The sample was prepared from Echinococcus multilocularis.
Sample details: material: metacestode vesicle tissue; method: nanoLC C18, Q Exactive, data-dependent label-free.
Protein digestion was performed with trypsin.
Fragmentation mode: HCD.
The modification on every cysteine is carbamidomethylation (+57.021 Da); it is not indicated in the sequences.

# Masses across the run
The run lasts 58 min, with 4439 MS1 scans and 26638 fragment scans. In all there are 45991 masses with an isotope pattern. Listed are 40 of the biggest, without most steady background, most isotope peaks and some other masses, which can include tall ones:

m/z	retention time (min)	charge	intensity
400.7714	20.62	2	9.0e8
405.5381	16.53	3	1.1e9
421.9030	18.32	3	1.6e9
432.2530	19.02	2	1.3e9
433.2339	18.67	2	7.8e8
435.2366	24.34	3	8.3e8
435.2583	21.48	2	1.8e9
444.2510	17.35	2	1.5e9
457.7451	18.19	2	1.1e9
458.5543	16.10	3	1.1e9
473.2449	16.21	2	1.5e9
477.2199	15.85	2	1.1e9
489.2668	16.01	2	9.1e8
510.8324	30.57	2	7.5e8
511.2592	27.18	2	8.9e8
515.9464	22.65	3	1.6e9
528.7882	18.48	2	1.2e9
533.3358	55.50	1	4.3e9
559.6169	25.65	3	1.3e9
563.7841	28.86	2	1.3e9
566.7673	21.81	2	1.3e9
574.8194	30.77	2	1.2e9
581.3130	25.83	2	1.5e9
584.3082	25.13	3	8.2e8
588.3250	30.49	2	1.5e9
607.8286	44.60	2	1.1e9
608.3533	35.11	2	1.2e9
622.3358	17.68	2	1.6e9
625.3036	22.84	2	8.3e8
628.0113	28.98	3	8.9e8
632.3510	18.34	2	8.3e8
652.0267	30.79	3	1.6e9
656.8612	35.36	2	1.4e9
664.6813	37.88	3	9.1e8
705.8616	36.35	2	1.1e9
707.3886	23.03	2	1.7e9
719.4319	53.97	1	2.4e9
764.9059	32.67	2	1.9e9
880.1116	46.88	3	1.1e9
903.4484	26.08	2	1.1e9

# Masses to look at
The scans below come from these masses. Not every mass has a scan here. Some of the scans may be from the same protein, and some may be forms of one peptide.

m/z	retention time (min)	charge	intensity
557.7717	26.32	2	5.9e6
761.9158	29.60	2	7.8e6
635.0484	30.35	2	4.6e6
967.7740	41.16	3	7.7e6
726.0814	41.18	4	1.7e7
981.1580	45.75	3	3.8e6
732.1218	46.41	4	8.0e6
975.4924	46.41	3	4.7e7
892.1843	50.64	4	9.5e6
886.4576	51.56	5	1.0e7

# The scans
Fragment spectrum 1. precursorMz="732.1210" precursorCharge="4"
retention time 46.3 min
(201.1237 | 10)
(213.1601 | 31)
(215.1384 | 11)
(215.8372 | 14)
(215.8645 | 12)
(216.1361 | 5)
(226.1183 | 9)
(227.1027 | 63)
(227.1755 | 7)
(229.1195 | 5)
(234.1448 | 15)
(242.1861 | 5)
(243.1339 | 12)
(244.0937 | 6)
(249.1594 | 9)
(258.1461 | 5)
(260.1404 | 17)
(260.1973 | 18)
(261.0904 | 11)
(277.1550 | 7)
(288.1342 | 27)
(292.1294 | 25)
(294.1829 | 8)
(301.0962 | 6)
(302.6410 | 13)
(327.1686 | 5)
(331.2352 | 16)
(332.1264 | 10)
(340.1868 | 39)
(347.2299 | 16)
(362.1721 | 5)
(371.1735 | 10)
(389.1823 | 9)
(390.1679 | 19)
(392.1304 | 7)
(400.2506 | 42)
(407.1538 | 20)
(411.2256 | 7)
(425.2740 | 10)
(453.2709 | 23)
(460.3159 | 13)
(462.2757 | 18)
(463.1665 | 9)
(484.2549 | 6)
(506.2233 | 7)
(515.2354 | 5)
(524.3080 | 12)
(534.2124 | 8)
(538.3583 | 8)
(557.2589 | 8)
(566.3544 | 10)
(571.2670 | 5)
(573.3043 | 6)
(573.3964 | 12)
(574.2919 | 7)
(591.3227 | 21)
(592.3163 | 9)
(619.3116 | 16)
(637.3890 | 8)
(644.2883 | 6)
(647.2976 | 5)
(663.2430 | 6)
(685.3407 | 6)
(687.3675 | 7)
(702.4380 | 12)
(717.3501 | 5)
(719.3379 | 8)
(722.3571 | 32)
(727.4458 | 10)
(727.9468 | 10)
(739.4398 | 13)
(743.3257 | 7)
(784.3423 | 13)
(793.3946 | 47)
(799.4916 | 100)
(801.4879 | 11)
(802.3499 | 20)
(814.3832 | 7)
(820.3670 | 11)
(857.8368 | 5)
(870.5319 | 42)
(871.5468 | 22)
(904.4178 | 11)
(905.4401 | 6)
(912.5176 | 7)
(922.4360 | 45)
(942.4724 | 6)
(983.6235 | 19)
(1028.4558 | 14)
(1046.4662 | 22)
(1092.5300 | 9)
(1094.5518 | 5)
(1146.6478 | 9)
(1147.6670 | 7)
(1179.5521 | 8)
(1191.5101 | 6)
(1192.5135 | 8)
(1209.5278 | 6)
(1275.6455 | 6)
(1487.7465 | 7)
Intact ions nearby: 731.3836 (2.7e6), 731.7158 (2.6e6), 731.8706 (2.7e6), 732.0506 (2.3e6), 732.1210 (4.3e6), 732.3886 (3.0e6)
Ranked matches:
* IVYQDIAKPQTTEWASGLEAMEMALK picked at isotope +2, 0.90
Source protein: Ferritin (EmuJ_000382200, A0A068Y3H6)
Assignments: y2+ +LK 260.1973, y3+ +A 331.2352, y4+ +M 462.2757, y5+ +E 591.3227, y6+ +M 722.3571, y7+ +A 793.3946, y8+ +E 922.4360, y10+ +GL 1092.5300, b2+ +IV 213.1601, b5+ +YQD 619.3116, y2-H2O+ 242.1861, y5-H2O+ 573.3043, y5-NH3+ 574.2919, y8-H2O+ 904.4178, internal SGL 258.1461, internal PQT 327.1686, internal EAM 332.1264, internal MEM 392.1304, internal YQD 407.1538, internal AMEM 463.1665, internal VYQD 506.2233, internal PQTTE 557.2589

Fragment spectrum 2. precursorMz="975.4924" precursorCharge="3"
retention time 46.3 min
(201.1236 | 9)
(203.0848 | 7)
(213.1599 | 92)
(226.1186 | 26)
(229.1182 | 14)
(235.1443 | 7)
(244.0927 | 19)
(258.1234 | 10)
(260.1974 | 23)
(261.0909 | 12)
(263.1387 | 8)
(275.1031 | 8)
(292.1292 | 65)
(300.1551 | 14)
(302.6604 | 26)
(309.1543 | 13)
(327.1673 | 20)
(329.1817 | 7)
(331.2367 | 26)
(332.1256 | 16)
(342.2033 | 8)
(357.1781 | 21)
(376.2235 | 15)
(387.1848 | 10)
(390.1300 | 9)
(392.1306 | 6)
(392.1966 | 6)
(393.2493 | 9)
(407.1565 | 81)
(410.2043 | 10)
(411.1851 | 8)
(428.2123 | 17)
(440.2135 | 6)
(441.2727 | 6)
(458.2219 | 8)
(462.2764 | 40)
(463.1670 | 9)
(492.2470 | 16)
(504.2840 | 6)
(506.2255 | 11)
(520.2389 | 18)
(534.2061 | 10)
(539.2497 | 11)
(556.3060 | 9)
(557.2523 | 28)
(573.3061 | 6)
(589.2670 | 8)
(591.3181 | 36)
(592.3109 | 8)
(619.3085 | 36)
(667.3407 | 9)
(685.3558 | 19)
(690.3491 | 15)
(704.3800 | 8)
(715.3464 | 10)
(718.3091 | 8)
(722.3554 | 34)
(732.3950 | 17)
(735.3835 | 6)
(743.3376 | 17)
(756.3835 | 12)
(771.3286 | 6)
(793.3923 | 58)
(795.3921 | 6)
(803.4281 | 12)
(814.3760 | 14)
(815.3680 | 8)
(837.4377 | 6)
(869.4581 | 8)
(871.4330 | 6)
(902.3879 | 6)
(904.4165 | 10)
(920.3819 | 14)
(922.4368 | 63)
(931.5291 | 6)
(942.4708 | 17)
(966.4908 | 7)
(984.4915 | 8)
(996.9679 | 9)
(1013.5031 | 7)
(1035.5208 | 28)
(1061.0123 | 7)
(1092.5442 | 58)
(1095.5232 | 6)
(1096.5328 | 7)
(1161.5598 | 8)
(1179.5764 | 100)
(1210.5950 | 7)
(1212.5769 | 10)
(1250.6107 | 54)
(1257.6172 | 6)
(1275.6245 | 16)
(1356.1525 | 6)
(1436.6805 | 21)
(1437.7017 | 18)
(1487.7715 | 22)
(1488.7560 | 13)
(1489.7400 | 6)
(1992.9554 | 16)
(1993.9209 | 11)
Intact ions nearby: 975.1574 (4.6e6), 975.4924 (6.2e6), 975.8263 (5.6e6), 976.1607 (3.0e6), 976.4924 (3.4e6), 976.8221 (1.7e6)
Ranked matches:
* IVYQDIAKPQTTEWASGLEAMEMALK picked at isotope +1, 0.99
Source protein: Ferritin (EmuJ_000382200, A0A068Y3H6)
Assignments: y2+ +LK 260.1974, y3+ +A 331.2367, y4+ +M 462.2764, y5+ +E 591.3181, y6+ +M 722.3554, y7+ +A 793.3923, y8+ +E 922.4368, y9+ +L 1035.5208, y10+ +G 1092.5442, y11+ +S 1179.5764, y12+ +A 1250.6107, y13+ +W 1436.6805, y18+ 1992.9554, y18++ 996.9679, y19++ +K 1061.0123, y20++ +A 1096.5328, y22++ +DI 1210.5950, y24++ +YQ 1356.1525, b2+ +IV 213.1599, b3+ +Y 376.2235, b4+ +Q 504.2840, b5+ +D 619.3085, b6+ +I 732.3950, b7+ +A 803.4281, b8+ +K 931.5291, b13+ 1487.7715, b14++ +W 837.4377, y5-H2O+ 573.3061, y8-H2O+ 904.4165, y11-H2O+ 1161.5598, b13-H2O++ 735.3835, internal DI-CO 201.1236, internal AM 203.0848, internal PQ 226.1186, internal DI 229.1182, internal VY-CO 235.1443, internal QD 244.0927, internal WA 258.1234, internal ME 261.0909, internal VY 263.1387, internal YQ 292.1292, internal DIA 300.1551, internal PQT-H2O 309.1543, internal PQT 327.1673, internal ASGL 329.1817, internal EAM 332.1256, internal QDI 357.1781, internal SGLE 387.1848, internal MEM 392.1306, internal YQD 407.1565, internal QDIA 428.2123, internal AMEM 463.1670, internal VYQD 506.2255, internal YQDI 520.2389, internal PQTTE 557.2523, internal PQTTEW 743.3376

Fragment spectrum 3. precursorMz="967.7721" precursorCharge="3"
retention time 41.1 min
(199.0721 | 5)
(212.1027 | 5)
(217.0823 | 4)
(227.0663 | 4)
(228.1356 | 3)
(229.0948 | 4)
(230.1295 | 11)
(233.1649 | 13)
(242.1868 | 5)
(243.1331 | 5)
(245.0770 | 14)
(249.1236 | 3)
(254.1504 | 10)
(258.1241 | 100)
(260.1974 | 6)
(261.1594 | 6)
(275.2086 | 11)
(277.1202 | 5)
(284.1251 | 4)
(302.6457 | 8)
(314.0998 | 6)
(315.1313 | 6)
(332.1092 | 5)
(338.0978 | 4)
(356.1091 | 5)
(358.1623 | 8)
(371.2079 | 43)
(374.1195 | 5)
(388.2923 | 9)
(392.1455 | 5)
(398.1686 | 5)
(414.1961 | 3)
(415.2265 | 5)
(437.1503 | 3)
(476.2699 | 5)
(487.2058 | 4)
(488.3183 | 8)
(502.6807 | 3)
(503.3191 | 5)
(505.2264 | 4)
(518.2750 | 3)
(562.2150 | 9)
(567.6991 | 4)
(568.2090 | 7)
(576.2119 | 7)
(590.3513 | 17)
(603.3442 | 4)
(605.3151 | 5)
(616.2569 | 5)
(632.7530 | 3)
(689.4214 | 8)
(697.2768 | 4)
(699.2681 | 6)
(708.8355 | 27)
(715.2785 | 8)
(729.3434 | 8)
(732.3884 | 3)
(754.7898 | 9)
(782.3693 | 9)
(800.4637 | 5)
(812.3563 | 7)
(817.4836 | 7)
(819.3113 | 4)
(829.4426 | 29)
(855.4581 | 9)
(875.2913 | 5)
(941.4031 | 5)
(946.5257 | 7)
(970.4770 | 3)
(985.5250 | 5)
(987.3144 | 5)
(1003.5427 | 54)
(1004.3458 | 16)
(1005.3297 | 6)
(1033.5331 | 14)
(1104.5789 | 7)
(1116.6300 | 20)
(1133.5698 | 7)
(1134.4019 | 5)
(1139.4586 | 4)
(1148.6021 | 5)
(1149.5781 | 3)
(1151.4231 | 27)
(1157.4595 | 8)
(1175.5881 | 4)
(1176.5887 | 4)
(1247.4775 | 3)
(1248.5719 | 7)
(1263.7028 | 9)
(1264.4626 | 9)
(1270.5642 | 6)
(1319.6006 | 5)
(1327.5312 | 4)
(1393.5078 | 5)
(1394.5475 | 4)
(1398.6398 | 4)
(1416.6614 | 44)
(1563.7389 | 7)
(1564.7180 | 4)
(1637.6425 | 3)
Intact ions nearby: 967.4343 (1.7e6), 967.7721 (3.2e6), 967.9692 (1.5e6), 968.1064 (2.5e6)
Ranked matches:
* NNDSHFCEFLEDEFLGEQVSDIKK picked at isotope +1, 0.99
Source protein: Ferritin (EmuJ_000382200, A0A068Y3H6)
Assignments: y2+ +KK 275.2086, y3+ +I 388.2923, y4+ +D 503.3191, y5+ +S 590.3513, y6+ +V 689.4214, y7+ +Q 817.4836, y8+ +E 946.5257, y9+ +G 1003.5427, y10+ +L 1116.6300, y11+ +F 1263.7028, b2+ +NN 229.0948, b5+ +DSH 568.2090, b6+ +F 715.2785, b8+ +CE 1004.3458, b8++ 502.6807, b9+ +F 1151.4231, b9++ 576.2119, b10++ +L 632.7530, b11++ +E 697.2768, b12++ +D 754.7898, b13+ +E 1637.6425, b13++ 819.3113, y7-NH3+ 800.4637, y9-H2O+ 985.5250, b8-NH3+ 987.3144, b9-NH3+ 1134.4019, b9-NH3++ 567.6991, b10-NH3+ 1247.4775, internal GEQ 315.1313, internal EDE-H2O 356.1091, internal LED 358.1623, internal EDE 374.1195, internal DEF 392.1455, internal GEQV 414.1961, internal FCE 437.1503, internal LEDE 487.2058, internal FLED 505.2264

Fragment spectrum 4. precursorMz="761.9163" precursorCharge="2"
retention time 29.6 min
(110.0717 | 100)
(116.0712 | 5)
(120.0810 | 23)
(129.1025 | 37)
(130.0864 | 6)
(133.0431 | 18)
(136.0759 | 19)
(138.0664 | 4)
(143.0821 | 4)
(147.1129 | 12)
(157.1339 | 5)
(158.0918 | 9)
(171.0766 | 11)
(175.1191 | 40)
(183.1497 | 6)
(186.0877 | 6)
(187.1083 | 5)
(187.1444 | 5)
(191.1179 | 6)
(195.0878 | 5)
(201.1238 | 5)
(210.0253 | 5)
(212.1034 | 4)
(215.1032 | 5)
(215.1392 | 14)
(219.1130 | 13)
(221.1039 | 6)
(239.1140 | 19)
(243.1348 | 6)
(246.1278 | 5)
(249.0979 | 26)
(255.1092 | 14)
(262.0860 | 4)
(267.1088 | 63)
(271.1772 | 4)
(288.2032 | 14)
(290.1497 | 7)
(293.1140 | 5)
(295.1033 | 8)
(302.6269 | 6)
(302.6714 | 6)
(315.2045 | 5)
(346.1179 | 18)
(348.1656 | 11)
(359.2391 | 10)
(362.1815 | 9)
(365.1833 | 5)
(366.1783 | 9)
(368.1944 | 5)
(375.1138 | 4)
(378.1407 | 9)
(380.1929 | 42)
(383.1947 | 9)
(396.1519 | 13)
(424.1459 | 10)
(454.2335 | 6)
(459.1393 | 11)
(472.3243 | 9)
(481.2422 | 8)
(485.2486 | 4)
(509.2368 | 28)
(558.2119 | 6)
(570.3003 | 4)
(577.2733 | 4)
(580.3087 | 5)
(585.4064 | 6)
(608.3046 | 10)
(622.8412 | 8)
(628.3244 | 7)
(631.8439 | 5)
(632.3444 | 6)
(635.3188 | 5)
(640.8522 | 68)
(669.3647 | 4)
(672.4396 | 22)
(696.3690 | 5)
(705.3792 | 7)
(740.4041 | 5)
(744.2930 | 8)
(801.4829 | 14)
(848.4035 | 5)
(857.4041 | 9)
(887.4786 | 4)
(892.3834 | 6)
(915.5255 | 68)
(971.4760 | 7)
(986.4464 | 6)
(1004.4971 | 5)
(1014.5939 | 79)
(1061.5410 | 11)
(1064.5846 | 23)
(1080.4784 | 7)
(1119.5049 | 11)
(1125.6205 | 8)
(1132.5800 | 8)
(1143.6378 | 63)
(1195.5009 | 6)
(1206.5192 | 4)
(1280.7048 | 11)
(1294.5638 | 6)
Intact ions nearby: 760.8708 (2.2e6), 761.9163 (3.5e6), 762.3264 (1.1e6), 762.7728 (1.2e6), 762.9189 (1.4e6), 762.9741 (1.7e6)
Ranked matches:
* IEHEVNESILALR, 0.99
Source protein: Ferritin (EmuJ_000382200, A0A068Y3H6)
Assignments: y1+ +R 175.1191, y2+ +L 288.2032, y3+ +A 359.2391, y4+ +L 472.3243, y5+ +I 585.4064, y6+ +S 672.4396, y7+ +E 801.4829, y8+ +N 915.5255, y9+ +V 1014.5939, y10+ +E 1143.6378, y11+ +H 1280.7048, y11++ 640.8522, y12++ +E 705.3792, b2+ +IE 243.1348, b3+ +H 380.1929, b4+ +E 509.2368, b5+ +V 608.3046, y1-NH3+ 158.0918, y2-NH3+ 271.1772, y10-H2O+ 1125.6205, y11-H2O++ 631.8439, y11-NH3++ 632.3444, y12-H2O++ 696.3690, b3-H2O+ 362.1815, a2+ 215.1392, a4+ 481.2422, a5+ 580.3087, internal SI 201.1238, internal EH-CO 239.1140, internal EH-H2O 249.0979, internal EH 267.1088, internal HEV-H2O 348.1656, internal HEV 366.1783, internal EHE-H2O 378.1407, internal EHE 396.1519, H immonium 110.0717

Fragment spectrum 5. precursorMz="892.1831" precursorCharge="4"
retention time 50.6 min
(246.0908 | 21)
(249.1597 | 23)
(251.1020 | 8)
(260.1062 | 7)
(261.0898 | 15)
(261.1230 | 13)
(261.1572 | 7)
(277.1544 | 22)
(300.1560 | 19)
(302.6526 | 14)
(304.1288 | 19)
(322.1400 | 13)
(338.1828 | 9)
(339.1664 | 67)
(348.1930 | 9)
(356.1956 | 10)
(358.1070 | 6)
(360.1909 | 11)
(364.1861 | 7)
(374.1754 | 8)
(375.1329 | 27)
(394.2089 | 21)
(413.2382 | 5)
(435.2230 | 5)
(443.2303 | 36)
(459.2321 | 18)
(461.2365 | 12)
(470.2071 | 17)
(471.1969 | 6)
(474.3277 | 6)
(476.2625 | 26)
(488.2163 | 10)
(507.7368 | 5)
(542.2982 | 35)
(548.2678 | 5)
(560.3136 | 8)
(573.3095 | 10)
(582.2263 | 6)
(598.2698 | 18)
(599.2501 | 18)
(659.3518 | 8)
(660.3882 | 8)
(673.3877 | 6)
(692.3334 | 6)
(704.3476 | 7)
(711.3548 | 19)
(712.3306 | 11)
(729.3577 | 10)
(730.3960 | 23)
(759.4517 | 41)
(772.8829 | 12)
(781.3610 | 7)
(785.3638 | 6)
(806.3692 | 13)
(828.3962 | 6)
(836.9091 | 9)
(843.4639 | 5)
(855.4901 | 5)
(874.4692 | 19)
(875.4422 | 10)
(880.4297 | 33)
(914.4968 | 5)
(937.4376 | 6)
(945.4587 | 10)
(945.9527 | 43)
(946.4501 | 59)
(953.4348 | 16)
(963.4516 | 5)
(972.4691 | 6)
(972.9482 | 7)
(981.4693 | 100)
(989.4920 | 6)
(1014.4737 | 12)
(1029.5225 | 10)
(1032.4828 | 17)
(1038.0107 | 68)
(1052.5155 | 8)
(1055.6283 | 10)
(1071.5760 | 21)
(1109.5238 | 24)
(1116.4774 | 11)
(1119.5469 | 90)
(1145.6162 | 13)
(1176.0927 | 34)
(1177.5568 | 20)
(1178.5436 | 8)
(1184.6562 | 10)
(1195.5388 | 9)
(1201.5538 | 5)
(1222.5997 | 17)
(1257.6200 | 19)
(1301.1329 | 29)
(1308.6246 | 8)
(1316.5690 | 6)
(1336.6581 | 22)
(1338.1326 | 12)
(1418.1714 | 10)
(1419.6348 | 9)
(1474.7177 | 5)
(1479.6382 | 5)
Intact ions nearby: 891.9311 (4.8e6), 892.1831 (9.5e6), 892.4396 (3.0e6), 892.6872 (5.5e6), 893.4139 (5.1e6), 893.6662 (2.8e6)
Ranked matches:
* QINMELYASYLYLAMSQHFDRDDVALPGFR picked at isotope +2, 0.99
Source protein: Ferritin (EmuJ_000382200, A0A068Y3H6)
Assignments: y4+ 476.2625, y6+ +AL 660.3882, y7+ +V 759.4517, y8+ +D 874.4692, y9+ +D 989.4920, y10+ +R 1145.6162, y10++ 573.3095, y12++ +FD 704.3476, y13++ +H 772.8829, y14++ +Q 836.9091, y15++ +S 880.4297, y16++ +M 945.9527, y17++ +A 981.4693, y18++ +L 1038.0107, y18+++ 692.3334, y19++ +Y 1119.5469, y20++ +L 1176.0927, y21++ +Y 1257.6200, y22++ +S 1301.1329, y23++ +A 1336.6581, y24++ +Y 1418.1714, y25++ +L 1474.7177, b3+ +QIN 356.1956, b6+ +MEL 729.3577, b8+ +YA 963.4516, y4-NH3+ 459.2321, y9-NH3+ 972.4691, y14-NH3++ 828.3962, y16-NH3++ 937.4376, y17-NH3++ 972.9482, b3-H2O+ 338.1828, b3-NH3+ 339.1664, b4-NH3+ 470.2071, b5-H2O+ 598.2698, b5-NH3+ 599.2501, b6-H2O+ 711.3548, b6-NH3+ 712.3306, b8-H2O+ 945.4587, b8-NH3+ 946.4501, b9-H2O+ 1032.4828, b10-H2O+ 1195.5388, b11-H2O+ 1308.6246, b20-NH3++ 1201.5538, internal NM 246.0908, internal LY-CO 249.1597, internal SY 251.1020, internal ME 261.0898, internal LY 277.1544, internal YAS-H2O 304.1288, internal YAS 322.1400, internal LYA 348.1930, internal SYL 364.1861, internal MEL 374.1754, internal NME 375.1329, internal LYAS 435.2230, internal INME 488.2163

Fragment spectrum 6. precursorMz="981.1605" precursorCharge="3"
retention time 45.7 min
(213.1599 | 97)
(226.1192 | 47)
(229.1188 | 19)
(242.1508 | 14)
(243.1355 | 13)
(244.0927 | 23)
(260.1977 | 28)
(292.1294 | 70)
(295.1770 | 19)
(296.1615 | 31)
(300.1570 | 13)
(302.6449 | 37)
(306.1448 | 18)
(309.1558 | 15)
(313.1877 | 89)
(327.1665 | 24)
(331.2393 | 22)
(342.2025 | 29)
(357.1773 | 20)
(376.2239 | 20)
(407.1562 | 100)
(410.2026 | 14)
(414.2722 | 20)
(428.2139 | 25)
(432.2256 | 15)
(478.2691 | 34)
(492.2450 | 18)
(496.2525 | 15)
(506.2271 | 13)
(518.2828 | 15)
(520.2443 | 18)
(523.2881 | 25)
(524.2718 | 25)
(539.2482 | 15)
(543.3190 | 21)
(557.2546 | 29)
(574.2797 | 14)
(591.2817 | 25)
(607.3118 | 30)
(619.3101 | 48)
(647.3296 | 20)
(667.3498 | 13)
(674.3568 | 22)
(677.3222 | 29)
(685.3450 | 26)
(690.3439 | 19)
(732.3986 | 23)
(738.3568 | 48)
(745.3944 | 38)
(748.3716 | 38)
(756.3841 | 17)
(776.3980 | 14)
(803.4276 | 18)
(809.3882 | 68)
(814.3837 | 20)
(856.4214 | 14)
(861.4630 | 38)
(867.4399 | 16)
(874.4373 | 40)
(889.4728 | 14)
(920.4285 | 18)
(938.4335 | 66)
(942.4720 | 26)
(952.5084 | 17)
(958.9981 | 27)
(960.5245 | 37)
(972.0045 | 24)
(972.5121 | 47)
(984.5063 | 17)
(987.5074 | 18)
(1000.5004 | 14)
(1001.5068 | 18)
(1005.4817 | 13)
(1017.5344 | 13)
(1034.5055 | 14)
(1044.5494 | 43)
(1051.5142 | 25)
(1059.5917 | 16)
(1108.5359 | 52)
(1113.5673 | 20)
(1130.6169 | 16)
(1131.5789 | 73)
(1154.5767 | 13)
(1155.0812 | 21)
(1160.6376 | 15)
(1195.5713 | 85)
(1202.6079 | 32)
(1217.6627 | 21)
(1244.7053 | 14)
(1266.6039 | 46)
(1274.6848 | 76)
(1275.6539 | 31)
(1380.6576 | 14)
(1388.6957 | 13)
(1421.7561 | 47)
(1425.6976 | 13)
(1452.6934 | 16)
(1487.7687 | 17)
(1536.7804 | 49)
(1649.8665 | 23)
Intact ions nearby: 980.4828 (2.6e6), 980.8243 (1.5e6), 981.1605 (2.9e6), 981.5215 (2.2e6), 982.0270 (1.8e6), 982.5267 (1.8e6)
Ranked matches:
* IVYQDIAKPQTTEWASGLEAMEM(ox)ALK picked at isotope +2, 0.99
Source protein: Ferritin (EmuJ_000382200, A0A068Y3H6)
Assignments: y2+ +LK 260.1977, y3+ +A 331.2393, y4+ +M(ox) 478.2691, y5+ +E 607.3118, y6+ +M 738.3568, y7+ +A 809.3882, y8+ +E 938.4335, y9+ +L 1051.5142, y10+ +G 1108.5359, y11+ +S 1195.5713, y12+ +A 1266.6039, y13+ +W 1452.6934, b2+ +IV 213.1599, b3+ +Y 376.2239, b5+ +QD 619.3101, b6+ +I 732.3986, b7+ +A 803.4276, b13+ 1487.7687, b18++ 1001.5068, y4-CH4SO+ 414.2722, y6-CH4SO+ 674.3568, y7-CH4SO+ 745.3944, y8-CH4SO+ 874.4373, y8-H2O+ 920.4285, y9-NH3+ 1034.5055, y11-CH4SO+ 1131.5789, y12-CH4SO+ 1202.6079, y13-CH4SO+ 1388.6957, internal DIA 300.1570, internal PQT-H2O 309.1558, internal PQT 327.1665, internal QDI 357.1773, internal YQD 407.1562, internal QDIA 428.2139, internal VYQD 506.2271, internal YQDI 520.2443, internal PQTTE 557.2546

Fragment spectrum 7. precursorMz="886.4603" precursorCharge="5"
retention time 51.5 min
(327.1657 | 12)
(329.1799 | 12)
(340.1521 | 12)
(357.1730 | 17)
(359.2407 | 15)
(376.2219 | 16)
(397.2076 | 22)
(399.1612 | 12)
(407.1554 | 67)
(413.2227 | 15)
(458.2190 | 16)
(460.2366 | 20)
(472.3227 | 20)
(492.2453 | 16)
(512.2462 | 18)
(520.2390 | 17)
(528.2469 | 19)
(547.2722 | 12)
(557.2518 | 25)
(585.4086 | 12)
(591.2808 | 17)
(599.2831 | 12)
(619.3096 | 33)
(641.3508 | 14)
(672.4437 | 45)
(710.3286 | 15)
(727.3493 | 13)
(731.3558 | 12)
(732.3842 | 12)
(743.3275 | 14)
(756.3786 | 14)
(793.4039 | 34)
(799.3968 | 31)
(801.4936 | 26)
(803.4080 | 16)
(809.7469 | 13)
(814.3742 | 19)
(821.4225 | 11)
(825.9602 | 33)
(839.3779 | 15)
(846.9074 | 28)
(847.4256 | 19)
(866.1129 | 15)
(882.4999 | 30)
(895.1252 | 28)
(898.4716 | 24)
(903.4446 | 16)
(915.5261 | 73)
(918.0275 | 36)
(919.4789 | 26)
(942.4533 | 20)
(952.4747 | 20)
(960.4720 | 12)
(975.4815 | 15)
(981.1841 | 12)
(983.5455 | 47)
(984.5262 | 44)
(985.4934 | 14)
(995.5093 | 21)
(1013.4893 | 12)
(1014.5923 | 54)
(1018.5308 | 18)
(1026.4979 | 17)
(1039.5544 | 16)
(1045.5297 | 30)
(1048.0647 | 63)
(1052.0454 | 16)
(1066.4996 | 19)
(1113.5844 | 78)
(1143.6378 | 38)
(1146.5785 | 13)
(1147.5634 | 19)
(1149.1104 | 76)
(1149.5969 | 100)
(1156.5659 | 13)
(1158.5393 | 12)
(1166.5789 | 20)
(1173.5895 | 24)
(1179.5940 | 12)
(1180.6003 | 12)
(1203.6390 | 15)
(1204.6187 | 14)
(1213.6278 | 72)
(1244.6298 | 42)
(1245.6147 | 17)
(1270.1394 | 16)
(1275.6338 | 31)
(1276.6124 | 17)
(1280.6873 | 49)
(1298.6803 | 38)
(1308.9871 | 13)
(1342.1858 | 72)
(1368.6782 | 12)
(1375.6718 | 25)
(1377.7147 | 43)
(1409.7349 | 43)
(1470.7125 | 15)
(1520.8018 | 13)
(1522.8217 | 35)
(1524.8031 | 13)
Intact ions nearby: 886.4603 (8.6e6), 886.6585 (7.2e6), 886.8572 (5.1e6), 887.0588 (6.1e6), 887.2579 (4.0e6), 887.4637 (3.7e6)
Ranked matches:
* IVYQDIAKPQTTEWASGLEAMEMALKIEHEVNESILALR picked at isotope +1, 0.98
Source protein: Ferritin (EmuJ_000382200, A0A068Y3H6)
Assignments: y3+ +ALR 359.2407, y4+ +L 472.3227, y5+ +I 585.4086, y6+ +S 672.4437, y7+ +E 801.4936, y8+ +N 915.5261, y9+ +V 1014.5923, y10+ +E 1143.6378, y11+ +H 1280.6873, y12+ +E 1409.7349, y13+ +I 1522.8217, y14++ +K 825.9602, y15++ +L 882.4999, y16++ +A 918.0275, y17++ +M 983.5455, y18++ +E 1048.0647, y19++ +M 1113.5844, y20++ +A 1149.1104, y21++ +E 1213.6278, y23++ +GL 1298.6803, y23+++ 866.1129, y24++ +S 1342.1858, y24+++ 895.1252, y25++ +A 1377.7147, b3+ +IVY 376.2219, b5+ +QD 619.3096, b6+ +I 732.3842, y18-NH3++ 1039.5544, y21-H2O++ 1204.6187, internal PQT 327.1657, internal ASGL 329.1799, internal YQD 407.1554, internal YQDI 520.2390

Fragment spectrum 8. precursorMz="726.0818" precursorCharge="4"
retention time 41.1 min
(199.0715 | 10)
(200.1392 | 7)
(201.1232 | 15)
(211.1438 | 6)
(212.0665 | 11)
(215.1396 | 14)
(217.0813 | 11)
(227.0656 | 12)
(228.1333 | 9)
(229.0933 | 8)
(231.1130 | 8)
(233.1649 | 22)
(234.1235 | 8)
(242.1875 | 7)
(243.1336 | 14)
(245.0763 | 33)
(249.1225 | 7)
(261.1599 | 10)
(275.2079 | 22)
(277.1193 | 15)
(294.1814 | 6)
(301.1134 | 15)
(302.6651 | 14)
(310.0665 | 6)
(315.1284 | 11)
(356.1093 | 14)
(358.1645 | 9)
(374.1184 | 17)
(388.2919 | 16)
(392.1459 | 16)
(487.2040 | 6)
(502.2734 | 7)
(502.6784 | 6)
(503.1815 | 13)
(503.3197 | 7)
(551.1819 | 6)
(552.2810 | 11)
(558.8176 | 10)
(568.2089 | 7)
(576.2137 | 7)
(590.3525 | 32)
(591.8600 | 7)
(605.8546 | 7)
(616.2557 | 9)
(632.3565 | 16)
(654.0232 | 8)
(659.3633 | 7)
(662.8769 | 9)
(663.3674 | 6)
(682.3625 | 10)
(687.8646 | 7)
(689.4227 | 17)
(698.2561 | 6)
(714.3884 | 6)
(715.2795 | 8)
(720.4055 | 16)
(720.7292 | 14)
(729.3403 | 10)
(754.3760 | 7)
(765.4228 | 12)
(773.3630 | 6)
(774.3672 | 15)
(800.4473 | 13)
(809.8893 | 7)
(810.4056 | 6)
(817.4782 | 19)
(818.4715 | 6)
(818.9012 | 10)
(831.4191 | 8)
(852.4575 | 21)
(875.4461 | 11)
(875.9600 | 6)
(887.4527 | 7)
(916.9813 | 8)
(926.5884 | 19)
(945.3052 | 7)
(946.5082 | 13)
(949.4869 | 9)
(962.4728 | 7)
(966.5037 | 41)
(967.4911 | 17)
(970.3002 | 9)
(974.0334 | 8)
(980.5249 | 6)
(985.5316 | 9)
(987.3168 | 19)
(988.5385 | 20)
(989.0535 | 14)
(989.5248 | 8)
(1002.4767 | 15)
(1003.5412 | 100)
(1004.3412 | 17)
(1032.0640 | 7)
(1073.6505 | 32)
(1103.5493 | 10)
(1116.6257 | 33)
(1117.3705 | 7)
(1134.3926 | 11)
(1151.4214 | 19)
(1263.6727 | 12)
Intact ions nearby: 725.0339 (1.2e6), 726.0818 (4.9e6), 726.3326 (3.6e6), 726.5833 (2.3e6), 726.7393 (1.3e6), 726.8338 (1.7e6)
Ranked matches:
* NNDSHFCEFLEDEFLGEQVSDIKK picked at isotope +1, 0.99
Source protein: Ferritin (EmuJ_000382200, A0A068Y3H6)
Assignments: y2+ +KK 275.2079, y3+ +I 388.2919, y4+ +D 503.3197, y5+ +S 590.3525, y6+ +V 689.4227, y7+ +Q 817.4782, y8+ +E 946.5082, y9+ +G 1003.5412, y9++ 502.2734, y10+ +L 1116.6257, y10++ 558.8176, y11++ +F 632.3565, y13++ +DE 754.3760, y14++ +E 818.9012, y15++ +L 875.4461, y18+++ +CEF 729.3403, b2+ +NN 229.0933, b5+ +DSH 568.2089, b6+ +F 715.2795, b8+ +CE 1004.3412, b8++ 502.6784, b9+ +F 1151.4214, b9++ 576.2137, y7-NH3+ 800.4473, y9-H2O+ 985.5316, y12-H2O++ 687.8646, y14-H2O++ 809.8893, y14-NH3++ 810.4056, b2-NH3+ 212.0665, b5-NH3+ 551.1819, b6-NH3+ 698.2561, b8-NH3+ 987.3168, b9-NH3+ 1134.3926, internal GEQ 315.1284, internal EDE-H2O 356.1093, internal EDE 374.1184, internal DEF 392.1459, internal LEDE 487.2040, b8++ isotope 503.1815

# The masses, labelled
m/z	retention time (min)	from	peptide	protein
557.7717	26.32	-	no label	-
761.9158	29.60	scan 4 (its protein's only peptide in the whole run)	IEHEVNESILALR	Ferritin (A0A068Y3H6) (rests on one peptide)
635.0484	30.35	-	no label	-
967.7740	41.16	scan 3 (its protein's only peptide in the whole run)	NNDSHFCEFLEDEFLGEQVSDIKK picked at isotope +1	Ferritin (A0A068Y3H6) (rests on one peptide)
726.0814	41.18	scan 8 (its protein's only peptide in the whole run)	NNDSHFCEFLEDEFLGEQVSDIKK picked at isotope +1	Ferritin (A0A068Y3H6) (rests on one peptide)
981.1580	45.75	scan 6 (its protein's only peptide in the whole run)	IVYQDIAKPQTTEWASGLEAMEM(ox)ALK picked at isotope +2	Ferritin (A0A068Y3H6) (rests on one peptide)
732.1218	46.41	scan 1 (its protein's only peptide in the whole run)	IVYQDIAKPQTTEWASGLEAMEMALK picked at isotope +2	Ferritin (A0A068Y3H6) (rests on one peptide)
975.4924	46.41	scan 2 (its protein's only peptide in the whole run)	IVYQDIAKPQTTEWASGLEAMEMALK picked at isotope +1	Ferritin (A0A068Y3H6) (rests on one peptide)
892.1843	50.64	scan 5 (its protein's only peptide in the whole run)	QINMELYASYLYLAMSQHFDRDDVALPGFR picked at isotope +2	Ferritin (A0A068Y3H6) (rests on one peptide)
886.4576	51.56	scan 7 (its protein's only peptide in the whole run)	IVYQDIAKPQTTEWASGLEAMEMALKIEHEVNESILALR picked at isotope +1	Ferritin (A0A068Y3H6) (rests on one peptide)

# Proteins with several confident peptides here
- Scans 1, 2, 3, 4, 5, 6, 7 and 8: 5 peptides of Ferritin (EmuJ_000382200, A0A068Y3H6). These scans cover residues 19-48, 76-114 and 120-143 of its 173 residues.